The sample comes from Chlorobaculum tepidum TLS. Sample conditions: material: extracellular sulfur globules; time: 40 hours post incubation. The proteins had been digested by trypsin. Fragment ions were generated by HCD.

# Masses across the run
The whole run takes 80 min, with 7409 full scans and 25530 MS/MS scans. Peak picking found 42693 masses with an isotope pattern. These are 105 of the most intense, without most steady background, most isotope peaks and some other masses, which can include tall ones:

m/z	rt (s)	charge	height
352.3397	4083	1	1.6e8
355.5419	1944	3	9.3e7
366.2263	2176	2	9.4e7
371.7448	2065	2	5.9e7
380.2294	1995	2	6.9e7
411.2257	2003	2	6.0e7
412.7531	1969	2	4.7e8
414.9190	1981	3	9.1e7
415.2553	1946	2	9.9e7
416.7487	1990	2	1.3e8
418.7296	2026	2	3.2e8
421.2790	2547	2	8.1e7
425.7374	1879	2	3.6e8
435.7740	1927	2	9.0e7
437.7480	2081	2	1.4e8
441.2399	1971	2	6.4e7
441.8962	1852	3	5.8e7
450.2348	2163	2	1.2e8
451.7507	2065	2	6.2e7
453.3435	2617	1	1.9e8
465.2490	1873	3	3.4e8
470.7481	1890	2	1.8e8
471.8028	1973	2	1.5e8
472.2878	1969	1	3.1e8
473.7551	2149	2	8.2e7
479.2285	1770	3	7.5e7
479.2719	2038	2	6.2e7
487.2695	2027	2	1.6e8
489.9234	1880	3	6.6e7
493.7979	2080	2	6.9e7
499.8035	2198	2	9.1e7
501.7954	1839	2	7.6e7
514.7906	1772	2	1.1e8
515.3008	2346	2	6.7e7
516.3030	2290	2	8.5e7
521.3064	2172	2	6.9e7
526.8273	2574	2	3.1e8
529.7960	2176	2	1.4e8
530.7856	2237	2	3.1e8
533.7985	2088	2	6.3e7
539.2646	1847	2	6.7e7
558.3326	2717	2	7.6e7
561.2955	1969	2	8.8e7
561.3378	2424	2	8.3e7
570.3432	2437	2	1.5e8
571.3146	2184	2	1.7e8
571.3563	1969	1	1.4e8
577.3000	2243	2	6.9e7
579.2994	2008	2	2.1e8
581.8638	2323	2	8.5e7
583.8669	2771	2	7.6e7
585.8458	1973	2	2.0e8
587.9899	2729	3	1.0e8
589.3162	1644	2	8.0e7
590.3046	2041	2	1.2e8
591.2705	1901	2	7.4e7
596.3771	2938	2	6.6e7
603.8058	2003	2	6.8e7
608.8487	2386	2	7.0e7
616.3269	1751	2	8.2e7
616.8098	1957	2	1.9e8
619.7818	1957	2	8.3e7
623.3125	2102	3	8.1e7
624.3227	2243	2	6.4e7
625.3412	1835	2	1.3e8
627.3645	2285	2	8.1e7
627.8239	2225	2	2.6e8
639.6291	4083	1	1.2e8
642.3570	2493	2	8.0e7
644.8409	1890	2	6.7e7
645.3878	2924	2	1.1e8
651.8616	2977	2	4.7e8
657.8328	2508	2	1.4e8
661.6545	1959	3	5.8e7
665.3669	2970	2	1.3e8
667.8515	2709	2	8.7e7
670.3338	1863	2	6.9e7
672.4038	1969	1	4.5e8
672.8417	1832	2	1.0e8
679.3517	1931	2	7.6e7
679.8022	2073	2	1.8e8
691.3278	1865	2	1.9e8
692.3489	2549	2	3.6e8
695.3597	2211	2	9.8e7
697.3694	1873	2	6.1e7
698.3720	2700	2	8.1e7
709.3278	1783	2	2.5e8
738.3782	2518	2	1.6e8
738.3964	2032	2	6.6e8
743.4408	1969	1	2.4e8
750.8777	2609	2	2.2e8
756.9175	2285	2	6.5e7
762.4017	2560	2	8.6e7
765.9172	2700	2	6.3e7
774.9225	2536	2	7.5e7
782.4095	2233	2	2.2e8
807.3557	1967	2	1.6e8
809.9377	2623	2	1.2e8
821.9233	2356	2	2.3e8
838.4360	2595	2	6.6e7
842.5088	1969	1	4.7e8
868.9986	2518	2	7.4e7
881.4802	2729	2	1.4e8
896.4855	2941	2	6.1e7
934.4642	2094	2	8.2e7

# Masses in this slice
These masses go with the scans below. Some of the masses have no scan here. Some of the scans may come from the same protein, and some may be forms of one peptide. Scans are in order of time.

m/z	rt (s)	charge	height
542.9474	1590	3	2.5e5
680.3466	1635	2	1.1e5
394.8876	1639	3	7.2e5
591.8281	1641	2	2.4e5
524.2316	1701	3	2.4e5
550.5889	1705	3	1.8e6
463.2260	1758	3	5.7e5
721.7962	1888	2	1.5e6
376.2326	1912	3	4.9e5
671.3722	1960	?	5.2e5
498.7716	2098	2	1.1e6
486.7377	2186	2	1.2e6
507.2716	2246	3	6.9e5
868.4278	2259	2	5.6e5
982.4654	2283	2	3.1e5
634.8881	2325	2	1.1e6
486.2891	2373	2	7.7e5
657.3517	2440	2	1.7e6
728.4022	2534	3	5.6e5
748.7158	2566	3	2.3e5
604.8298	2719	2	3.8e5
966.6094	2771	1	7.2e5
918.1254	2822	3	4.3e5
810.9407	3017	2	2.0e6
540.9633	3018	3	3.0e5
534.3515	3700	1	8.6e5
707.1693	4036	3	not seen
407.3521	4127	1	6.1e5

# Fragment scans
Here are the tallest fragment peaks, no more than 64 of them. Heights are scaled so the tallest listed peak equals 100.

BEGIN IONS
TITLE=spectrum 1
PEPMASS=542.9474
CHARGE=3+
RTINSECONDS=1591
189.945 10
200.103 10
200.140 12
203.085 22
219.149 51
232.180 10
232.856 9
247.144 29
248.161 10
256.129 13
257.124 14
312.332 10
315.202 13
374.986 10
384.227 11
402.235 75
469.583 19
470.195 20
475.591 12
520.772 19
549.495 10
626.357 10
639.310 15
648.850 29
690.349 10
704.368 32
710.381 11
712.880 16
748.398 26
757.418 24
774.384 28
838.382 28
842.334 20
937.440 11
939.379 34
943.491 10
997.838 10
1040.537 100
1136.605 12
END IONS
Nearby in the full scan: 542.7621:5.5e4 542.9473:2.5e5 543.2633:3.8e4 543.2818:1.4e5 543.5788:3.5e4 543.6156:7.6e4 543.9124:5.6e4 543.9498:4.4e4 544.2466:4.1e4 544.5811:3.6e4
First choice: MAQGAKPGEGGQLPGTK (confidence 99%)
Protein: Glutamate synthase [NADPH] large chain (gltB, Q8KFC6)
Peak assignments:
  248.161 y2
  402.235 y4
  757.418 y8
  943.491 y10
  1040.537 y11
  520.772 y11 2+
  648.850 y14 2+
  712.880 y15 2+
  475.591 y15 3+
  748.398 y16 2+
  203.085 b2
  384.227 y4-H2O
  626.357 y6-NH3
  704.368 y15-NH3 2+
  200.103 internal AQ
  200.140 internal AK
  256.129 internal PGT
  257.124 internal AQG

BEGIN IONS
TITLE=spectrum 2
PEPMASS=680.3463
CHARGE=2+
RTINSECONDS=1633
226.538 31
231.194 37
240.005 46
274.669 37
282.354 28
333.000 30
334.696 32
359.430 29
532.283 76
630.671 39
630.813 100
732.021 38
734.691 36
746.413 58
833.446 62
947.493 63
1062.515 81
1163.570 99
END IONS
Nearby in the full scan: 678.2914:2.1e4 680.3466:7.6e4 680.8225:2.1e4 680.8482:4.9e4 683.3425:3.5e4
First choice: VPTDNSTLGQTAR (confidence 99%)
Protein: Glutamate synthase [NADPH] large chain (gltB, Q8KFC6)
Peak assignments:
  532.283 y5
  746.413 y7
  833.446 y8
  947.493 y9
  1062.515 y10
  1163.570 y11
  630.813 y12 2+

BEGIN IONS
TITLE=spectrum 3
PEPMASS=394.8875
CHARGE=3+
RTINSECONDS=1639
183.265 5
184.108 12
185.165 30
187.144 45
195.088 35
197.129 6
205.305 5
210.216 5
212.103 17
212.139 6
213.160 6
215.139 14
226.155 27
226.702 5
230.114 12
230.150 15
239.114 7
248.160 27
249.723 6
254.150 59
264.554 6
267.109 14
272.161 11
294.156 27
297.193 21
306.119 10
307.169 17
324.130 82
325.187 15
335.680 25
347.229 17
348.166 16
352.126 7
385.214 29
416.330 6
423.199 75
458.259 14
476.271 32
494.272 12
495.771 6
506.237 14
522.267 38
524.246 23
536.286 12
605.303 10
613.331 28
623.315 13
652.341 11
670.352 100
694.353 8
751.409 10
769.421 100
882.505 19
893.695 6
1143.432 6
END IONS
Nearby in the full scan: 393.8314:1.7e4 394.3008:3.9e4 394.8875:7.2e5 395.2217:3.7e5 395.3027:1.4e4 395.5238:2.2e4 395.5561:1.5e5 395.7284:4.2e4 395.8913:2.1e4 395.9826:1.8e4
First choice: AAGTIVGHEVTK (confidence 99%)
Protein: Glutamate synthase [NADPH] large chain (gltB, Q8KFC6)
Peak assignments:
  248.160 y2
  347.229 y3
  476.271 y4
  613.331 y5
  307.169 y5 2+
  670.352 y6
  335.680 y6 2+
  769.421 y7
  385.214 y7 2+
  882.505 y8
  230.150 y2-H2O
  458.259 y4-H2O
  652.341 y6-H2O
  751.409 y7-H2O
  212.103 internal AGT-H2O
  230.114 internal AGT
  254.150 internal GTI-H2O
  272.161 internal GTI
  294.156 internal VGH
  306.119 internal GHE-H2O
  324.130 internal GHE
  423.199 internal VGHE

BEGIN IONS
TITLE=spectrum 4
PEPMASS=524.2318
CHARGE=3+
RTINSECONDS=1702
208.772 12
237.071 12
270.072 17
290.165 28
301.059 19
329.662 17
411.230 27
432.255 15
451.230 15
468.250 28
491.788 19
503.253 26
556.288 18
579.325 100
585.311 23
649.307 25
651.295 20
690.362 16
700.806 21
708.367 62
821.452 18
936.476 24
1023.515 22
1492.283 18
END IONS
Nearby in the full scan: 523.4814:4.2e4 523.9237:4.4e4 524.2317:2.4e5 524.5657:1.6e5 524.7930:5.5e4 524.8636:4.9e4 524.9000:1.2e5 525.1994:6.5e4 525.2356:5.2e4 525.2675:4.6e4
First choice: GNDNM(ox)SDLEFERK (confidence 99%)
Protein: Glutamate synthase [NADPH] large chain (gltB, Q8KFC6)
Peak assignments:
  432.255 y3
  579.325 y4
  290.165 y4 2+
  708.367 y5
  821.452 y6
  411.230 y6 2+
  936.476 y7
  1023.515 y8
  690.362 y5-H2O
  503.253 y8-H2O 2+
  270.072 b3-NH3

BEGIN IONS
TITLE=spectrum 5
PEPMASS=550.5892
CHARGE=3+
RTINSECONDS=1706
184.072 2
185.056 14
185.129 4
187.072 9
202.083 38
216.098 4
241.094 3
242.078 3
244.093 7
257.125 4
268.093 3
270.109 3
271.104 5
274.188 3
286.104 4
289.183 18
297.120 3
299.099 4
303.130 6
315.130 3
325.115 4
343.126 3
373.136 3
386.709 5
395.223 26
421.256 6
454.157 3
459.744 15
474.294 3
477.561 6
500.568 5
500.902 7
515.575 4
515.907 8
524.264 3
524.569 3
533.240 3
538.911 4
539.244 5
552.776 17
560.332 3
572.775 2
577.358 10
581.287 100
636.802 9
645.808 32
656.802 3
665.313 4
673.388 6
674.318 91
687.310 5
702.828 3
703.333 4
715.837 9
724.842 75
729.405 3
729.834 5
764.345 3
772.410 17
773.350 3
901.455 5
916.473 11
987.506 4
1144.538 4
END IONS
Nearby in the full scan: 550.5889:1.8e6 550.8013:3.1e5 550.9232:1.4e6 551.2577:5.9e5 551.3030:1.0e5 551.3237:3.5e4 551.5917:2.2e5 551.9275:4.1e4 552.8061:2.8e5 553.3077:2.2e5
First choice: SNTGEGGEEPDRFVR (confidence 99%)
Protein: Glutamate synthase [NADPH] large chain (gltB, Q8KFC6)
Peak assignments:
  274.188 y2
  421.256 y3
  577.358 y4
  289.183 y4 2+
  395.223 y6 2+
  459.744 y7 2+
  524.264 y8 2+
  552.776 y9 2+
  581.287 y10 2+
  645.808 y11 2+
  674.318 y12 2+
  724.842 y13 2+
  202.083 b2
  303.130 b3
  560.332 y4-NH3
  772.410 y6-NH3
  386.709 y6-NH3 2+
  901.455 y7-NH3
  1144.538 y10-NH3
  572.775 y10-NH3 2+
  636.802 y11-H2O 2+
  665.313 y12-H2O 2+
  715.837 y13-H2O 2+
  773.350 y14-NH3 2+
  184.072 b2-H2O
  185.056 b2-NH3
  286.104 b3-NH3
  343.126 b4-NH3
  187.072 internal GE
  216.098 internal NT
  244.093 internal GEG
  373.136 internal EGGE
Probably co-isolated: LADQAQVEVK (2+, m/z 550.80): b2 185.129, y4 474.294, y6 673.388, y8 916.473, y9 987.506

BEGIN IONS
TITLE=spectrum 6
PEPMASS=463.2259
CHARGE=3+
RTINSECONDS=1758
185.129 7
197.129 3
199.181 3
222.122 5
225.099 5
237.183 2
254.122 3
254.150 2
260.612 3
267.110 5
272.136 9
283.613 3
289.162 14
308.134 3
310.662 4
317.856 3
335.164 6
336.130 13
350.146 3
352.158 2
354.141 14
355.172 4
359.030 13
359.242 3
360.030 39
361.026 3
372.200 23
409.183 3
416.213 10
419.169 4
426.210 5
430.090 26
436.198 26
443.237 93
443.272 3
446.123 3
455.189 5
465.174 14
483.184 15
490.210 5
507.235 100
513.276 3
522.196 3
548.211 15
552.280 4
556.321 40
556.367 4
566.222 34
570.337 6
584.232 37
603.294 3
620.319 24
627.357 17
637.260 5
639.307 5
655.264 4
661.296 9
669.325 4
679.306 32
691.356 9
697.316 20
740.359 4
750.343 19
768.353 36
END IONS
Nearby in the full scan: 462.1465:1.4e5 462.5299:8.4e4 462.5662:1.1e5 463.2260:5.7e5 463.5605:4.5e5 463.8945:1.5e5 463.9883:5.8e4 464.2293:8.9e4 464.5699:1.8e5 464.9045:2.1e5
First choice: ESHETLAIAM(ox)NR (confidence 99%)
Protein: Glutamate synthase [NADPH] large chain (gltB, Q8KFC6)
Peak assignments:
  289.162 y2
  436.198 y3
  507.235 y4
  254.122 y4 2+
  620.319 y5
  310.662 y5 2+
  691.356 y6
  354.141 b3
  483.184 b4
  584.232 b5
  697.316 b6
  768.353 b7
  272.136 y2-NH3
  372.200 y3-CH4SO
  419.169 y3-NH3
  443.237 y4-CH4SO
  490.210 y4-NH3
  222.122 y4-CH4SO 2+
  556.321 y5-CH4SO
  603.294 y5-NH3
  627.357 y6-CH4SO
  336.130 b3-H2O
  465.174 b4-H2O
  566.222 b5-H2O
  283.613 b5-H2O 2+
  679.306 b6-H2O
  750.343 b7-H2O
  455.189 a4
  669.325 a6
  740.359 a7
  185.129 internal LA
  225.099 internal SH
  267.110 internal HE

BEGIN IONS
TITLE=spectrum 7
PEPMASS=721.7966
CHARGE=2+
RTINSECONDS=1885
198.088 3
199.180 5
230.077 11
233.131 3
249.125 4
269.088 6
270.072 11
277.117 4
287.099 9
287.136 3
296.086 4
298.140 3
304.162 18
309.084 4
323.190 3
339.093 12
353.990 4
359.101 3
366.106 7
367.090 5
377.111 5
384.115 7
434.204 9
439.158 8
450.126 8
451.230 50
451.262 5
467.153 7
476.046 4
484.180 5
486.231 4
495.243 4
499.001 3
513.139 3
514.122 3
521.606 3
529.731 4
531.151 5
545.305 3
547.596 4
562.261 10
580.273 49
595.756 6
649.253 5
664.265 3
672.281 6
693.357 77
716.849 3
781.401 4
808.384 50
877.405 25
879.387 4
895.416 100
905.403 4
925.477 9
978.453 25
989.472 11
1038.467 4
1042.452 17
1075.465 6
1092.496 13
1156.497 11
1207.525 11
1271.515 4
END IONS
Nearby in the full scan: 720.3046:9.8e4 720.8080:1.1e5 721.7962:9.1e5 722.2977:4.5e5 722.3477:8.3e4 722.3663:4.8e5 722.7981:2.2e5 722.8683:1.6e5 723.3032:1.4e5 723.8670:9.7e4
Against scan 4, this peptide measures about 128.09 Da lighter. Moved by the same mass: that scan's y3 to 304.162 (y2 here), y4 to 451.230 (y3 here), y5 to 580.273 (y4 here), y6 to 693.357 (y5 here), y7 to 808.384 (y6 here).
First choice: GNDNM(ox)SDLEFER (confidence 99%)
Protein: Glutamate synthase [NADPH] large chain (gltB, Q8KFC6)
Peak assignments:
  304.162 y2
  451.230 y3
  580.273 y4
  693.357 y5
  808.384 y6
  895.416 y7
  1042.452 y8
  1156.497 y9
  1271.515 y10
  287.099 b3
  287.136 y2-NH3
  434.204 y3-NH3
  562.261 y4-H2O
  877.405 y7-H2O
  978.453 y8-CH4SO
  1092.496 y9-CH4SO
  1207.525 y10-CH4SO
  269.088 b3-H2O
  270.072 b3-NH3
  384.115 b4-NH3
  484.180 b5-CH4SO
  531.151 b5-NH3
  230.077 internal ND
  249.125 internal EF-CO
  277.117 internal EF
  377.111 internal DNM(ox)

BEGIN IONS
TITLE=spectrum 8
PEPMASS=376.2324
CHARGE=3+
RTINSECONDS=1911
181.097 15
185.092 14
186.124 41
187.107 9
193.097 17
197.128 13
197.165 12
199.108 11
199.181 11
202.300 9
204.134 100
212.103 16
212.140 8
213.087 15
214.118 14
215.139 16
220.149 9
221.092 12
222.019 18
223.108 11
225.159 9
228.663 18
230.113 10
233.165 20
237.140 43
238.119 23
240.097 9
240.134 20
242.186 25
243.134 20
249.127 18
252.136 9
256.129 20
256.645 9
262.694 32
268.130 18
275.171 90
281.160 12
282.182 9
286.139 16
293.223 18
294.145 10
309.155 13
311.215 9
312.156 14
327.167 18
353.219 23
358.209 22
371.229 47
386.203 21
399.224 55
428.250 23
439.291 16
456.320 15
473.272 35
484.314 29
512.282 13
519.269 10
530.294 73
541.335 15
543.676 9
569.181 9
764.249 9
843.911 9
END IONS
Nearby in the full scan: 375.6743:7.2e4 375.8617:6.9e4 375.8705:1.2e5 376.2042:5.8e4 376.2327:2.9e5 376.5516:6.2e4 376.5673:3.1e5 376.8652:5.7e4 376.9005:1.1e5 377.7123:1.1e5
First choice: LKELIGPTAGK (confidence 99%)
Protein: Argininosuccinate lyase (argH, Q8KDJ5)
Peak assignments:
  204.134 y2
  275.171 y3
  473.272 y5
  237.140 y5 2+
  530.294 y6
  242.186 b2
  371.229 b3
  484.314 b4
  186.124 y2-H2O
  187.107 y2-NH3
  358.209 y4-H2O
  512.282 y6-H2O
  256.645 y6-H2O 2+
  225.159 b2-NH3
  353.219 b3-H2O
  456.320 a4
  181.097 internal PT-H2O
  199.108 internal PT
  212.103 internal TAG-H2O
  215.139 internal EL-CO
  230.113 internal TAG
  238.119 internal GPT-H2O
  243.134 internal EL
  256.129 internal GPT
  327.167 internal GPTA

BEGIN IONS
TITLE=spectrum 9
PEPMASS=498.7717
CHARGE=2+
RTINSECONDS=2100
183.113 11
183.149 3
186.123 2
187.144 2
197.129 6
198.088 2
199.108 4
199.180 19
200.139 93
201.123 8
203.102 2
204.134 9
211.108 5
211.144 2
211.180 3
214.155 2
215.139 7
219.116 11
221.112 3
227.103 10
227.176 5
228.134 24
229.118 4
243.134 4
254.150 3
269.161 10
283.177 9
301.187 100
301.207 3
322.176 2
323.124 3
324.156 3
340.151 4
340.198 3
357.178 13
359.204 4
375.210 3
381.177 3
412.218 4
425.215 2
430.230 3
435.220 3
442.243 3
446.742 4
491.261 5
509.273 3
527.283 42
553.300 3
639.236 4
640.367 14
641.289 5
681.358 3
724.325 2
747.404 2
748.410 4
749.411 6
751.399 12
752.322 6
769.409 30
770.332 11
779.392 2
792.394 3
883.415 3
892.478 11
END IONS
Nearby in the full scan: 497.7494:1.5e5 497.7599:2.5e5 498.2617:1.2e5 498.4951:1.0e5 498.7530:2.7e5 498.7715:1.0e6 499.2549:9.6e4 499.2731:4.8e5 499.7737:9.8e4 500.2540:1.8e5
First choice: NIELPEPGK (confidence 99%)
Protein: Glutamate synthase [NADPH] large chain (gltB, Q8KFC6)
Peak assignments:
  204.134 y2
  301.187 y3
  430.230 y4
  527.283 y5
  640.367 y6
  769.409 y7
  228.134 b2
  357.178 b3
  186.123 y2-H2O
  283.177 y3-H2O
  412.218 y4-H2O
  509.273 y5-H2O
  751.399 y7-H2O
  211.108 b2-NH3
  340.151 b3-NH3
  200.139 a2
  183.149 internal LP-CO
  199.108 internal PE-CO
  211.144 internal LP
  215.139 internal IE-CO
  227.103 internal PE
  243.134 internal IE
  324.156 internal PEP
  381.177 internal PEPG

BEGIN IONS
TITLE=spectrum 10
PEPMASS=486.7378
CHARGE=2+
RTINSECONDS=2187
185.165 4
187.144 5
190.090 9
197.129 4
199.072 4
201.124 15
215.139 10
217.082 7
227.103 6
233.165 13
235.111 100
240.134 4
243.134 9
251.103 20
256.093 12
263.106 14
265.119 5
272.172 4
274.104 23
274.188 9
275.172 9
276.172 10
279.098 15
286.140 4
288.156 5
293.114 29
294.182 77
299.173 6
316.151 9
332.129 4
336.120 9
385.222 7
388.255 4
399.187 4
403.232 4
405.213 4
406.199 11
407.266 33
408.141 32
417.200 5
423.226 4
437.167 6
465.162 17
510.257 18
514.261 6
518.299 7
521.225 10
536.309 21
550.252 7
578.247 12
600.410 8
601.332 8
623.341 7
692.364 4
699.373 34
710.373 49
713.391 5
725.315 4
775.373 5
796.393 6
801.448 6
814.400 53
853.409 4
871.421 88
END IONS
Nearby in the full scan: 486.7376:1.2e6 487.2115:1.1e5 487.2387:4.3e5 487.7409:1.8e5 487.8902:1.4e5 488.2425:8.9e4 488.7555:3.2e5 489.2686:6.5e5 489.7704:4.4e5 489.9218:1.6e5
First choice: TGDYELFK (confidence 99%)
Protein: Glutamate synthase [NADPH] large chain (gltB, Q8KFC6)
Peak assignments:
  294.182 y2
  407.266 y3
  536.309 y4
  699.373 y5
  814.400 y6
  871.421 y7
  274.104 b3
  437.167 b4
  276.172 y2-H2O
  518.299 y4-H2O
  796.393 y6-H2O
  399.187 y6-NH3 2+
  853.409 y7-H2O
  256.093 b3-H2O
  336.120 internal GDY
  406.199 internal YEL
  408.141 internal DYE
  465.162 internal GDYE
  521.225 internal DYEL

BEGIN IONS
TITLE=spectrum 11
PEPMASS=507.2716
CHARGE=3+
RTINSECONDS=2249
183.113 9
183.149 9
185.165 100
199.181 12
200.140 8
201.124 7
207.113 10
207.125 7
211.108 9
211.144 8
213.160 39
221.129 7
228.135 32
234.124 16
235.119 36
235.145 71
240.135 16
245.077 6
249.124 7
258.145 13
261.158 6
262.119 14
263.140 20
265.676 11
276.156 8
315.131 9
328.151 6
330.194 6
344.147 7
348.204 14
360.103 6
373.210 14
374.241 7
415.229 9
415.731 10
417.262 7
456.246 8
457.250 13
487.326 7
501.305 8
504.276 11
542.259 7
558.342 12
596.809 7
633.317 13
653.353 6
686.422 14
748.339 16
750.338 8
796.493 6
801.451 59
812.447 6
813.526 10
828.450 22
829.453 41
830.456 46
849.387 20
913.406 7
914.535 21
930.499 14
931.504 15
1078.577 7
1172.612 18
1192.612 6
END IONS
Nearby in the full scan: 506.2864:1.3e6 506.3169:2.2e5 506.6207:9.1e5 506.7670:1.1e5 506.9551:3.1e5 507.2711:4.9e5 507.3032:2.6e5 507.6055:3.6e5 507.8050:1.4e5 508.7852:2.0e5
First choice: IPHPILTDEDLEK (confidence 90%)
Protein: Glutamate synthase [NADPH] large chain (gltB, Q8KFC6)
Peak assignments:
  276.156 y2
  633.317 y5
  748.339 y6
  849.387 y7
  1172.612 y10
  211.144 b2
  348.204 b3
  558.342 b5
  258.145 y2-H2O
  330.194 b3-H2O
  183.149 a2

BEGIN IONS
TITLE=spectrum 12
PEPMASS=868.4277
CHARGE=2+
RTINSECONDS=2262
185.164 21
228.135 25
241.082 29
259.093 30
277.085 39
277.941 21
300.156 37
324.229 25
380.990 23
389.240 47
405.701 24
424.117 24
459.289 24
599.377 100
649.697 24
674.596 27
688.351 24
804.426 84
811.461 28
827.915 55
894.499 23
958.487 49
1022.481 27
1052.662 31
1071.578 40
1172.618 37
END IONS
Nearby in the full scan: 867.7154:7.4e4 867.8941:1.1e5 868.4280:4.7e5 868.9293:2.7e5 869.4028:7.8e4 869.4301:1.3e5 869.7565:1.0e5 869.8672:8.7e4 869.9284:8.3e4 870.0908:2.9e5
First choice: AVEEATLM(ox)EM(ox)PLLEK (confidence 90%)
Protein: MotA/TolQ/ExbB proton channel family protein (CT1586, Q8KC40)
Peak assignments:
  389.240 y3
  599.377 y5
  1022.481 y8
  300.156 b3
  811.461 y7-CH4SO
  958.487 y8-CH4SO
  1071.578 y9-CH4SO
  1172.618 y10-CH4SO
  324.229 internal PLL
  424.117 internal M(ox)EM(ox)

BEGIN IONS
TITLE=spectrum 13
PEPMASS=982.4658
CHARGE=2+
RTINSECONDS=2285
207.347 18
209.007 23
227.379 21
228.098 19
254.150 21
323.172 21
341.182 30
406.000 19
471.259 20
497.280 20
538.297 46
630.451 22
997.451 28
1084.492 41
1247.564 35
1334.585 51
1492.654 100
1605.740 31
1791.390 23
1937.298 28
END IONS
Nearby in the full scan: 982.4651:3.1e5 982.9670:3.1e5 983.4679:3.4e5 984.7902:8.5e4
First choice: GTLSLGTSYSQESDYISR (confidence 90%)
Protein: DUF3570 domain-containing protein (CT1073, Q8KDH7)
Peak assignments:
  538.297 y4
  997.451 y8
  1084.492 y9
  1247.564 y10
  1334.585 y11
  1492.654 y13
  1605.740 y14
  254.150 b3-H2O
  341.182 b4-H2O

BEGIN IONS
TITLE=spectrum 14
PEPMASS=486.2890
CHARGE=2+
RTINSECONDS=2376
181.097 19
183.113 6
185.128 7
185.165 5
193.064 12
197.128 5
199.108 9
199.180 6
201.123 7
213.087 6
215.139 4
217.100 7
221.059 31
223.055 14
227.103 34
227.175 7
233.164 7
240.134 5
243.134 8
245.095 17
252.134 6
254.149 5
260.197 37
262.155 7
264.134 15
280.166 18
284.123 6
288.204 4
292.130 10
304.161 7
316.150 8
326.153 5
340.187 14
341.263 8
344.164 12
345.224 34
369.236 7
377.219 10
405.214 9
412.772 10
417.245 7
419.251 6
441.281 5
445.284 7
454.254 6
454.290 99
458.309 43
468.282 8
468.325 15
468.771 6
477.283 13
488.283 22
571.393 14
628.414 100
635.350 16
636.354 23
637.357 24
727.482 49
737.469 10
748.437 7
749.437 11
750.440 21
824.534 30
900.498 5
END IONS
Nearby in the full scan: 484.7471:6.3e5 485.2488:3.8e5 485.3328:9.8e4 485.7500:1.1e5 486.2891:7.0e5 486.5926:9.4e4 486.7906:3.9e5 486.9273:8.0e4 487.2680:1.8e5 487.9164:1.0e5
First choice: M(ox)PVGLIGIR (confidence 99%)
Protein: Methylated-DNA--protein-cysteine methyltransferase (ogt, Q8KCW8)
Peak assignments:
  288.204 y2
  345.224 y3
  458.309 y4
  571.393 y5
  628.414 y6
  727.482 y7
  824.534 y8
  412.772 y8 2+
  245.095 b2
  344.164 b3
  441.281 y4-NH3
  181.097 b2-CH4SO
  280.166 b3-CH4SO
  326.153 b3-H2O
  217.100 a2
  454.290 precursor-CH4SO 2+
  477.283 precursor-H2O 2+
  254.149 internal PVG

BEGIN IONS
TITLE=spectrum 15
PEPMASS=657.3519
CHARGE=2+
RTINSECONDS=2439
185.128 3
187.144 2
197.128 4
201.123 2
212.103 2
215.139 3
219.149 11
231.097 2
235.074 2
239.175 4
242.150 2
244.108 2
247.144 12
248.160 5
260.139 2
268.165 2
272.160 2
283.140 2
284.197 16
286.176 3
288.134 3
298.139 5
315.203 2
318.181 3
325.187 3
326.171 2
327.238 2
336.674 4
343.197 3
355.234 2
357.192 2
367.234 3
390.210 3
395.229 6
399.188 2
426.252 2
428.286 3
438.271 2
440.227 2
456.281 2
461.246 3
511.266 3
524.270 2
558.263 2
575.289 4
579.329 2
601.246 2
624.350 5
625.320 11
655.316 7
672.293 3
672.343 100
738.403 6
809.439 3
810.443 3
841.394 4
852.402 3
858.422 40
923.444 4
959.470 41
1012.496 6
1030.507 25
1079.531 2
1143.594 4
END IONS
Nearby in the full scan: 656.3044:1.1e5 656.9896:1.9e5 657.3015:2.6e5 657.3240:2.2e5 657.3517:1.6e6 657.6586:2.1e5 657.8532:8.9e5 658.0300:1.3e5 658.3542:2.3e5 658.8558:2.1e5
First choice: GLLATWPNASQR (confidence 99%)
Protein: Glutamate synthase [NADPH] large chain (gltB, Q8KFC6)
Peak assignments:
  390.210 y3
  461.246 y4
  575.289 y5
  672.343 y6
  336.674 y6 2+
  858.422 y7
  959.470 y8
  1030.507 y9
  1143.594 y10
  284.197 b3
  355.234 b4
  456.281 b5
  558.263 y5-NH3
  655.316 y6-NH3
  841.394 y7-NH3
  1012.496 y9-H2O
  438.271 b5-H2O
  624.350 b6-H2O
  327.238 a4
  428.286 a5
  185.128 internal LA
  212.103 internal PN
  260.139 internal TW-CO
  268.165 internal LAT-H2O
  283.140 internal PNA
  286.176 internal LAT
  288.134 internal TW

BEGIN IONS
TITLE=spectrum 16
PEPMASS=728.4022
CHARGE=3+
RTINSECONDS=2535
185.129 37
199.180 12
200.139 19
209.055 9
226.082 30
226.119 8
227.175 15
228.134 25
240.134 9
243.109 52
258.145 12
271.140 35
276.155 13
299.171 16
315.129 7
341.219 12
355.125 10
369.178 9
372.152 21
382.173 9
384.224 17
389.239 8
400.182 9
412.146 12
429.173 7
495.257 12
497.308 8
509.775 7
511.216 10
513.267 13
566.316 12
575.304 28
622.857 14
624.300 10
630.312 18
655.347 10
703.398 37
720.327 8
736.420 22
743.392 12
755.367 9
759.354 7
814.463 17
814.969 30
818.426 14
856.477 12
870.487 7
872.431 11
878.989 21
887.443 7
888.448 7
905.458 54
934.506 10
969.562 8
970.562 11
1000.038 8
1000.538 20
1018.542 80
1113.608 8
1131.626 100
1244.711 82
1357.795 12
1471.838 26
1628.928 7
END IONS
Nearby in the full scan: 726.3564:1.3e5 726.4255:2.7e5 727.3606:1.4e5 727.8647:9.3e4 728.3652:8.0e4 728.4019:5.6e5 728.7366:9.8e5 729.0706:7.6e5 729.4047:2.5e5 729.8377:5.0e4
First choice: AINQEGVNIIILSDKGELEK (confidence 99%)
Protein: Glutamate synthase [NADPH] large chain (gltB, Q8KFC6)
Peak assignments:
  276.155 y2
  389.239 y3
  575.304 y5
  703.398 y6
  818.426 y7
  905.458 y8
  1018.542 y9
  509.775 y9 2+
  1131.626 y10
  566.316 y10 2+
  1244.711 y11
  622.857 y11 2+
  1357.795 y12
  1471.838 y13
  736.420 y13 2+
  814.463 y15 2+
  878.989 y16 2+
  1000.038 y18 2+
  185.129 b2
  299.171 b3
  258.145 y2-H2O
  887.443 y8-H2O
  1000.538 y9-H2O
  1113.608 y10-H2O
  934.506 y17-NH3 2+
  199.180 internal II-CO
  200.139 internal IN-CO
  227.175 internal II
  228.134 internal IN
  243.109 internal NQ
  271.140 internal GVN
  315.129 internal QEG
  341.219 internal NII
  372.152 internal NQE
  384.224 internal GVNI
  400.182 internal EGVN
  429.173 internal NQEG
  814.969 y15 2+ iso1
  888.448 y8-H2O iso1

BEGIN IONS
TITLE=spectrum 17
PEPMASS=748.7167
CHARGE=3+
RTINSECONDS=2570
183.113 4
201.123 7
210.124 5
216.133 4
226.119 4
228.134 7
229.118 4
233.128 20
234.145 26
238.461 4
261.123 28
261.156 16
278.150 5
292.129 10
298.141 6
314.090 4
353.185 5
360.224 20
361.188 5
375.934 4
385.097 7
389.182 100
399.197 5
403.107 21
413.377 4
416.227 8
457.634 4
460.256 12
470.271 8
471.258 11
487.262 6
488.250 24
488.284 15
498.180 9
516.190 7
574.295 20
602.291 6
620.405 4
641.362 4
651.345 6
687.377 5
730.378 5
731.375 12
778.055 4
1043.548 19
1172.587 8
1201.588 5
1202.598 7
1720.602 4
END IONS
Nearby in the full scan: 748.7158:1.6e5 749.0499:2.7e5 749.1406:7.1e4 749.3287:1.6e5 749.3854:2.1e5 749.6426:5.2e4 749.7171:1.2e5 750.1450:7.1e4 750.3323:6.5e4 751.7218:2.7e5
First choice: VTDLLFM(ox)HVEPSTALSAPGSR (confidence 90%)
Protein: Methylated-DNA--protein-cysteine methyltransferase (ogt, Q8KCW8)
Peak assignments:
  416.227 y4
  487.262 y5
  574.295 y6
  687.377 y7
  1043.548 y11
  1172.587 y12
  201.123 b2
  1201.588 b10
  399.197 y4-NH3
  183.113 b2-H2O
  298.141 b3-H2O
  1202.598 b10 iso1

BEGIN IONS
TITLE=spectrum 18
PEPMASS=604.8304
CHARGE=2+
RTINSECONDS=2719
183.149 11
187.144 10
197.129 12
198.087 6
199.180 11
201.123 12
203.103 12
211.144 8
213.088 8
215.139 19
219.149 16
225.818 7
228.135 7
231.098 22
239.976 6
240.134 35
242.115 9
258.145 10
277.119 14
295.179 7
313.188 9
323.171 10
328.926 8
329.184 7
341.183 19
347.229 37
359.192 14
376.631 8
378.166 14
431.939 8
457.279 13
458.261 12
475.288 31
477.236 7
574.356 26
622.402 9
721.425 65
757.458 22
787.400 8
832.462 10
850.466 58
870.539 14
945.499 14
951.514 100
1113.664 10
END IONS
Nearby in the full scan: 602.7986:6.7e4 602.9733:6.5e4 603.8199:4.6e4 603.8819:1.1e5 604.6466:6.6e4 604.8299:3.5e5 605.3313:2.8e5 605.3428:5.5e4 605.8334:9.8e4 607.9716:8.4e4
First choice: GSITEFVQSLK (confidence 99%)
Protein: MotA/TolQ/ExbB proton channel family protein (CT1586, Q8KC40)
Peak assignments:
  347.229 y3
  475.288 y4
  574.356 y5
  721.425 y6
  850.466 y7
  951.514 y8
  258.145 b3
  359.192 b4
  457.279 y4-H2O
  458.261 y4-NH3
  832.462 y7-H2O
  240.134 b3-H2O
  341.183 b4-H2O
  187.144 internal IT-CO
  197.129 internal IT-H2O
  201.123 internal SI
  203.103 internal TE-CO
  213.088 internal TE-H2O
  215.139 internal IT
  228.135 internal VQ
  231.098 internal TE
  277.119 internal EF
  329.184 internal QSL
  378.166 internal TEF
  477.236 internal TEFV

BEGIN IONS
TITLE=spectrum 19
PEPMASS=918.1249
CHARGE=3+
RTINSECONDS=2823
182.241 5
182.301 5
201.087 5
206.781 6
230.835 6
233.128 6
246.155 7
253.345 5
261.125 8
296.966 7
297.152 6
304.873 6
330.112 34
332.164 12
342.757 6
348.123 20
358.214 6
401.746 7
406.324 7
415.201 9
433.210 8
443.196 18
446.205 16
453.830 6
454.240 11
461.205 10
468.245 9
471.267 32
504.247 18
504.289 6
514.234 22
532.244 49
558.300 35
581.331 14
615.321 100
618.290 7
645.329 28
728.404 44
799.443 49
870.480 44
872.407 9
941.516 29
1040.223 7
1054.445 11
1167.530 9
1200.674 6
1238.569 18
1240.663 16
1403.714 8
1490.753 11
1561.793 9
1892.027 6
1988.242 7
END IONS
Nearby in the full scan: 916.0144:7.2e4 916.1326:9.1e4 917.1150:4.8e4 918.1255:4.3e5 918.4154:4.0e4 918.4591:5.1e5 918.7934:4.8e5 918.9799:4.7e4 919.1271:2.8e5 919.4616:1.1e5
First choice: EAM(ox)LAIPYGQTASYGELAAAIGSPGAAR (confidence 99%)
Protein: Methylated-DNA--protein-cysteine methyltransferase (ogt, Q8KCW8)
Peak assignments:
  246.155 y2
  471.267 y5
  558.300 y6
  615.321 y7
  728.404 y8
  799.443 y9
  870.480 y10
  941.516 y11
  1240.663 y14
  1490.753 y16
  1561.793 y17
  201.087 b2
  348.123 b3
  461.205 b4
  532.244 b5
  645.329 b6
  454.240 y5-NH3
  330.112 b3-H2O
  443.196 b4-H2O
  468.245 b5-CH4SO
  514.234 b5-H2O
  581.331 b6-CH4SO
  433.210 a4
  504.247 a5
  261.125 internal M(ox)L
  332.164 internal AM(ox)L
  446.205 internal PYGQ
  618.290 internal PYGQTA

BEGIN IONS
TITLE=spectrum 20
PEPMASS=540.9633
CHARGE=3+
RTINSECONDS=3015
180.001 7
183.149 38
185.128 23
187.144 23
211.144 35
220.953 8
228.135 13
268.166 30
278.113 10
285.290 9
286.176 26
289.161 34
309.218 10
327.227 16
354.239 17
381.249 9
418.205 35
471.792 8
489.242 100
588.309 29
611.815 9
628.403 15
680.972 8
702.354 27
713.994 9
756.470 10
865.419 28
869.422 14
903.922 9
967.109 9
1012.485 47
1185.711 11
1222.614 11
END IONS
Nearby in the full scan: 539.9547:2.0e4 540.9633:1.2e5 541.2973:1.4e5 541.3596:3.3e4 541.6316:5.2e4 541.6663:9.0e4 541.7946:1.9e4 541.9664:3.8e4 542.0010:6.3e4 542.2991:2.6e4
First choice: AITLPIFYNVAEGGR (confidence 99%)
Protein: Glutamate synthase [NADPH] large chain (gltB, Q8KFC6)
Peak assignments:
  289.161 y3
  418.205 y4
  489.242 y5
  588.309 y6
  702.354 y7
  865.419 y8
  1012.485 y9
  1222.614 y11
  611.815 y11 2+
  185.128 b2
  286.176 b3
  756.470 b7
  268.166 b3-H2O
  381.249 b4-H2O
  183.149 internal LP-CO
  211.144 internal LP
  278.113 internal YN

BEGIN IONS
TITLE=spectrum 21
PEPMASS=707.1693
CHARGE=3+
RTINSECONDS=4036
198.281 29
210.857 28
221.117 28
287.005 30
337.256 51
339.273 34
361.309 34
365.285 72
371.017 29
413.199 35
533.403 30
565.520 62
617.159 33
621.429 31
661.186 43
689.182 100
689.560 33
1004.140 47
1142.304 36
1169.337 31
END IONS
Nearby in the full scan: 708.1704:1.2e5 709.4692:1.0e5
First choice: no confident match

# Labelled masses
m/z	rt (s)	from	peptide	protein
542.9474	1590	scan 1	MAQGAKPGEGGQLPGTK	gltB
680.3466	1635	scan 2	VPTDNSTLGQTAR	gltB
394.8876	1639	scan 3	AAGTIVGHEVTK	gltB
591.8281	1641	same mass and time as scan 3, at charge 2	AAGTIVGHEVTK	gltB
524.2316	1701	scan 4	GNDNM(ox)SDLEFERK	gltB
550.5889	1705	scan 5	SNTGEGGEEPDRFVR	gltB
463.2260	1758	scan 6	ESHETLAIAM(ox)NR	gltB
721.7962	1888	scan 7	GNDNM(ox)SDLEFER	gltB
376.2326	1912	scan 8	LKELIGPTAGK	argH
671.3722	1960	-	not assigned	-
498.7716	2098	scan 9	NIELPEPGK	gltB
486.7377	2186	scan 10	TGDYELFK	gltB
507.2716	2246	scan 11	IPHPILTDEDLEK	gltB
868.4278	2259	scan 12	AVEEATLM(ox)EM(ox)PLLEK	MotA/TolQ/ExbB proton channel family protein (Q8KC40)
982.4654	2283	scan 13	GTLSLGTSYSQESDYISR	DUF3570 domain-containing protein (Q8KDH7)
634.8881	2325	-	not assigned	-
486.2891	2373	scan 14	M(ox)PVGLIGIR	ogt
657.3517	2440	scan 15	GLLATWPNASQR	gltB
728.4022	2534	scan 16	AINQEGVNIIILSDKGELEK	gltB
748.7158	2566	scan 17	VTDLLFM(ox)HVEPSTALSAPGSR	ogt
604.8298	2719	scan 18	GSITEFVQSLK	MotA/TolQ/ExbB proton channel family protein (Q8KC40)
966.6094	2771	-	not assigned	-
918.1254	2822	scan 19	EAM(ox)LAIPYGQTASYGELAAAIGSPGAAR	ogt
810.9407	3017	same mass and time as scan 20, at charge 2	AITLPIFYNVAEGGR	gltB
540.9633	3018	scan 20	AITLPIFYNVAEGGR	gltB
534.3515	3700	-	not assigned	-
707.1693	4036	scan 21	not assigned	-
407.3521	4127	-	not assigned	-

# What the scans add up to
- Scans 1, 2, 3, 4, 5, 6, 7, 9, 10, 11, 15, 16 and 20: 13 peptides of Glutamate synthase [NADPH] large chain (gltB, Q8KFC6). These scans cover residues 85-93, 132-144, 158-170, 571-583, 594-608, 624-643, 837-844, 901-912, 917-931, 967-983, 1279-1290 and 1480-1491 of its 1538 residues.
- Scans 12 and 18: 2 peptides of MotA/TolQ/ExbB proton channel family protein (CT1586, Q8KC40). These scans cover residues 72-82 and 136-150 of its 247 residues.
- Scans 14, 17 and 19: 3 peptides of Methylated-DNA--protein-cysteine methyltransferase (ogt, Q8KCW8). These scans cover residues 18-26, 32-52 and 89-116 of its 165 residues.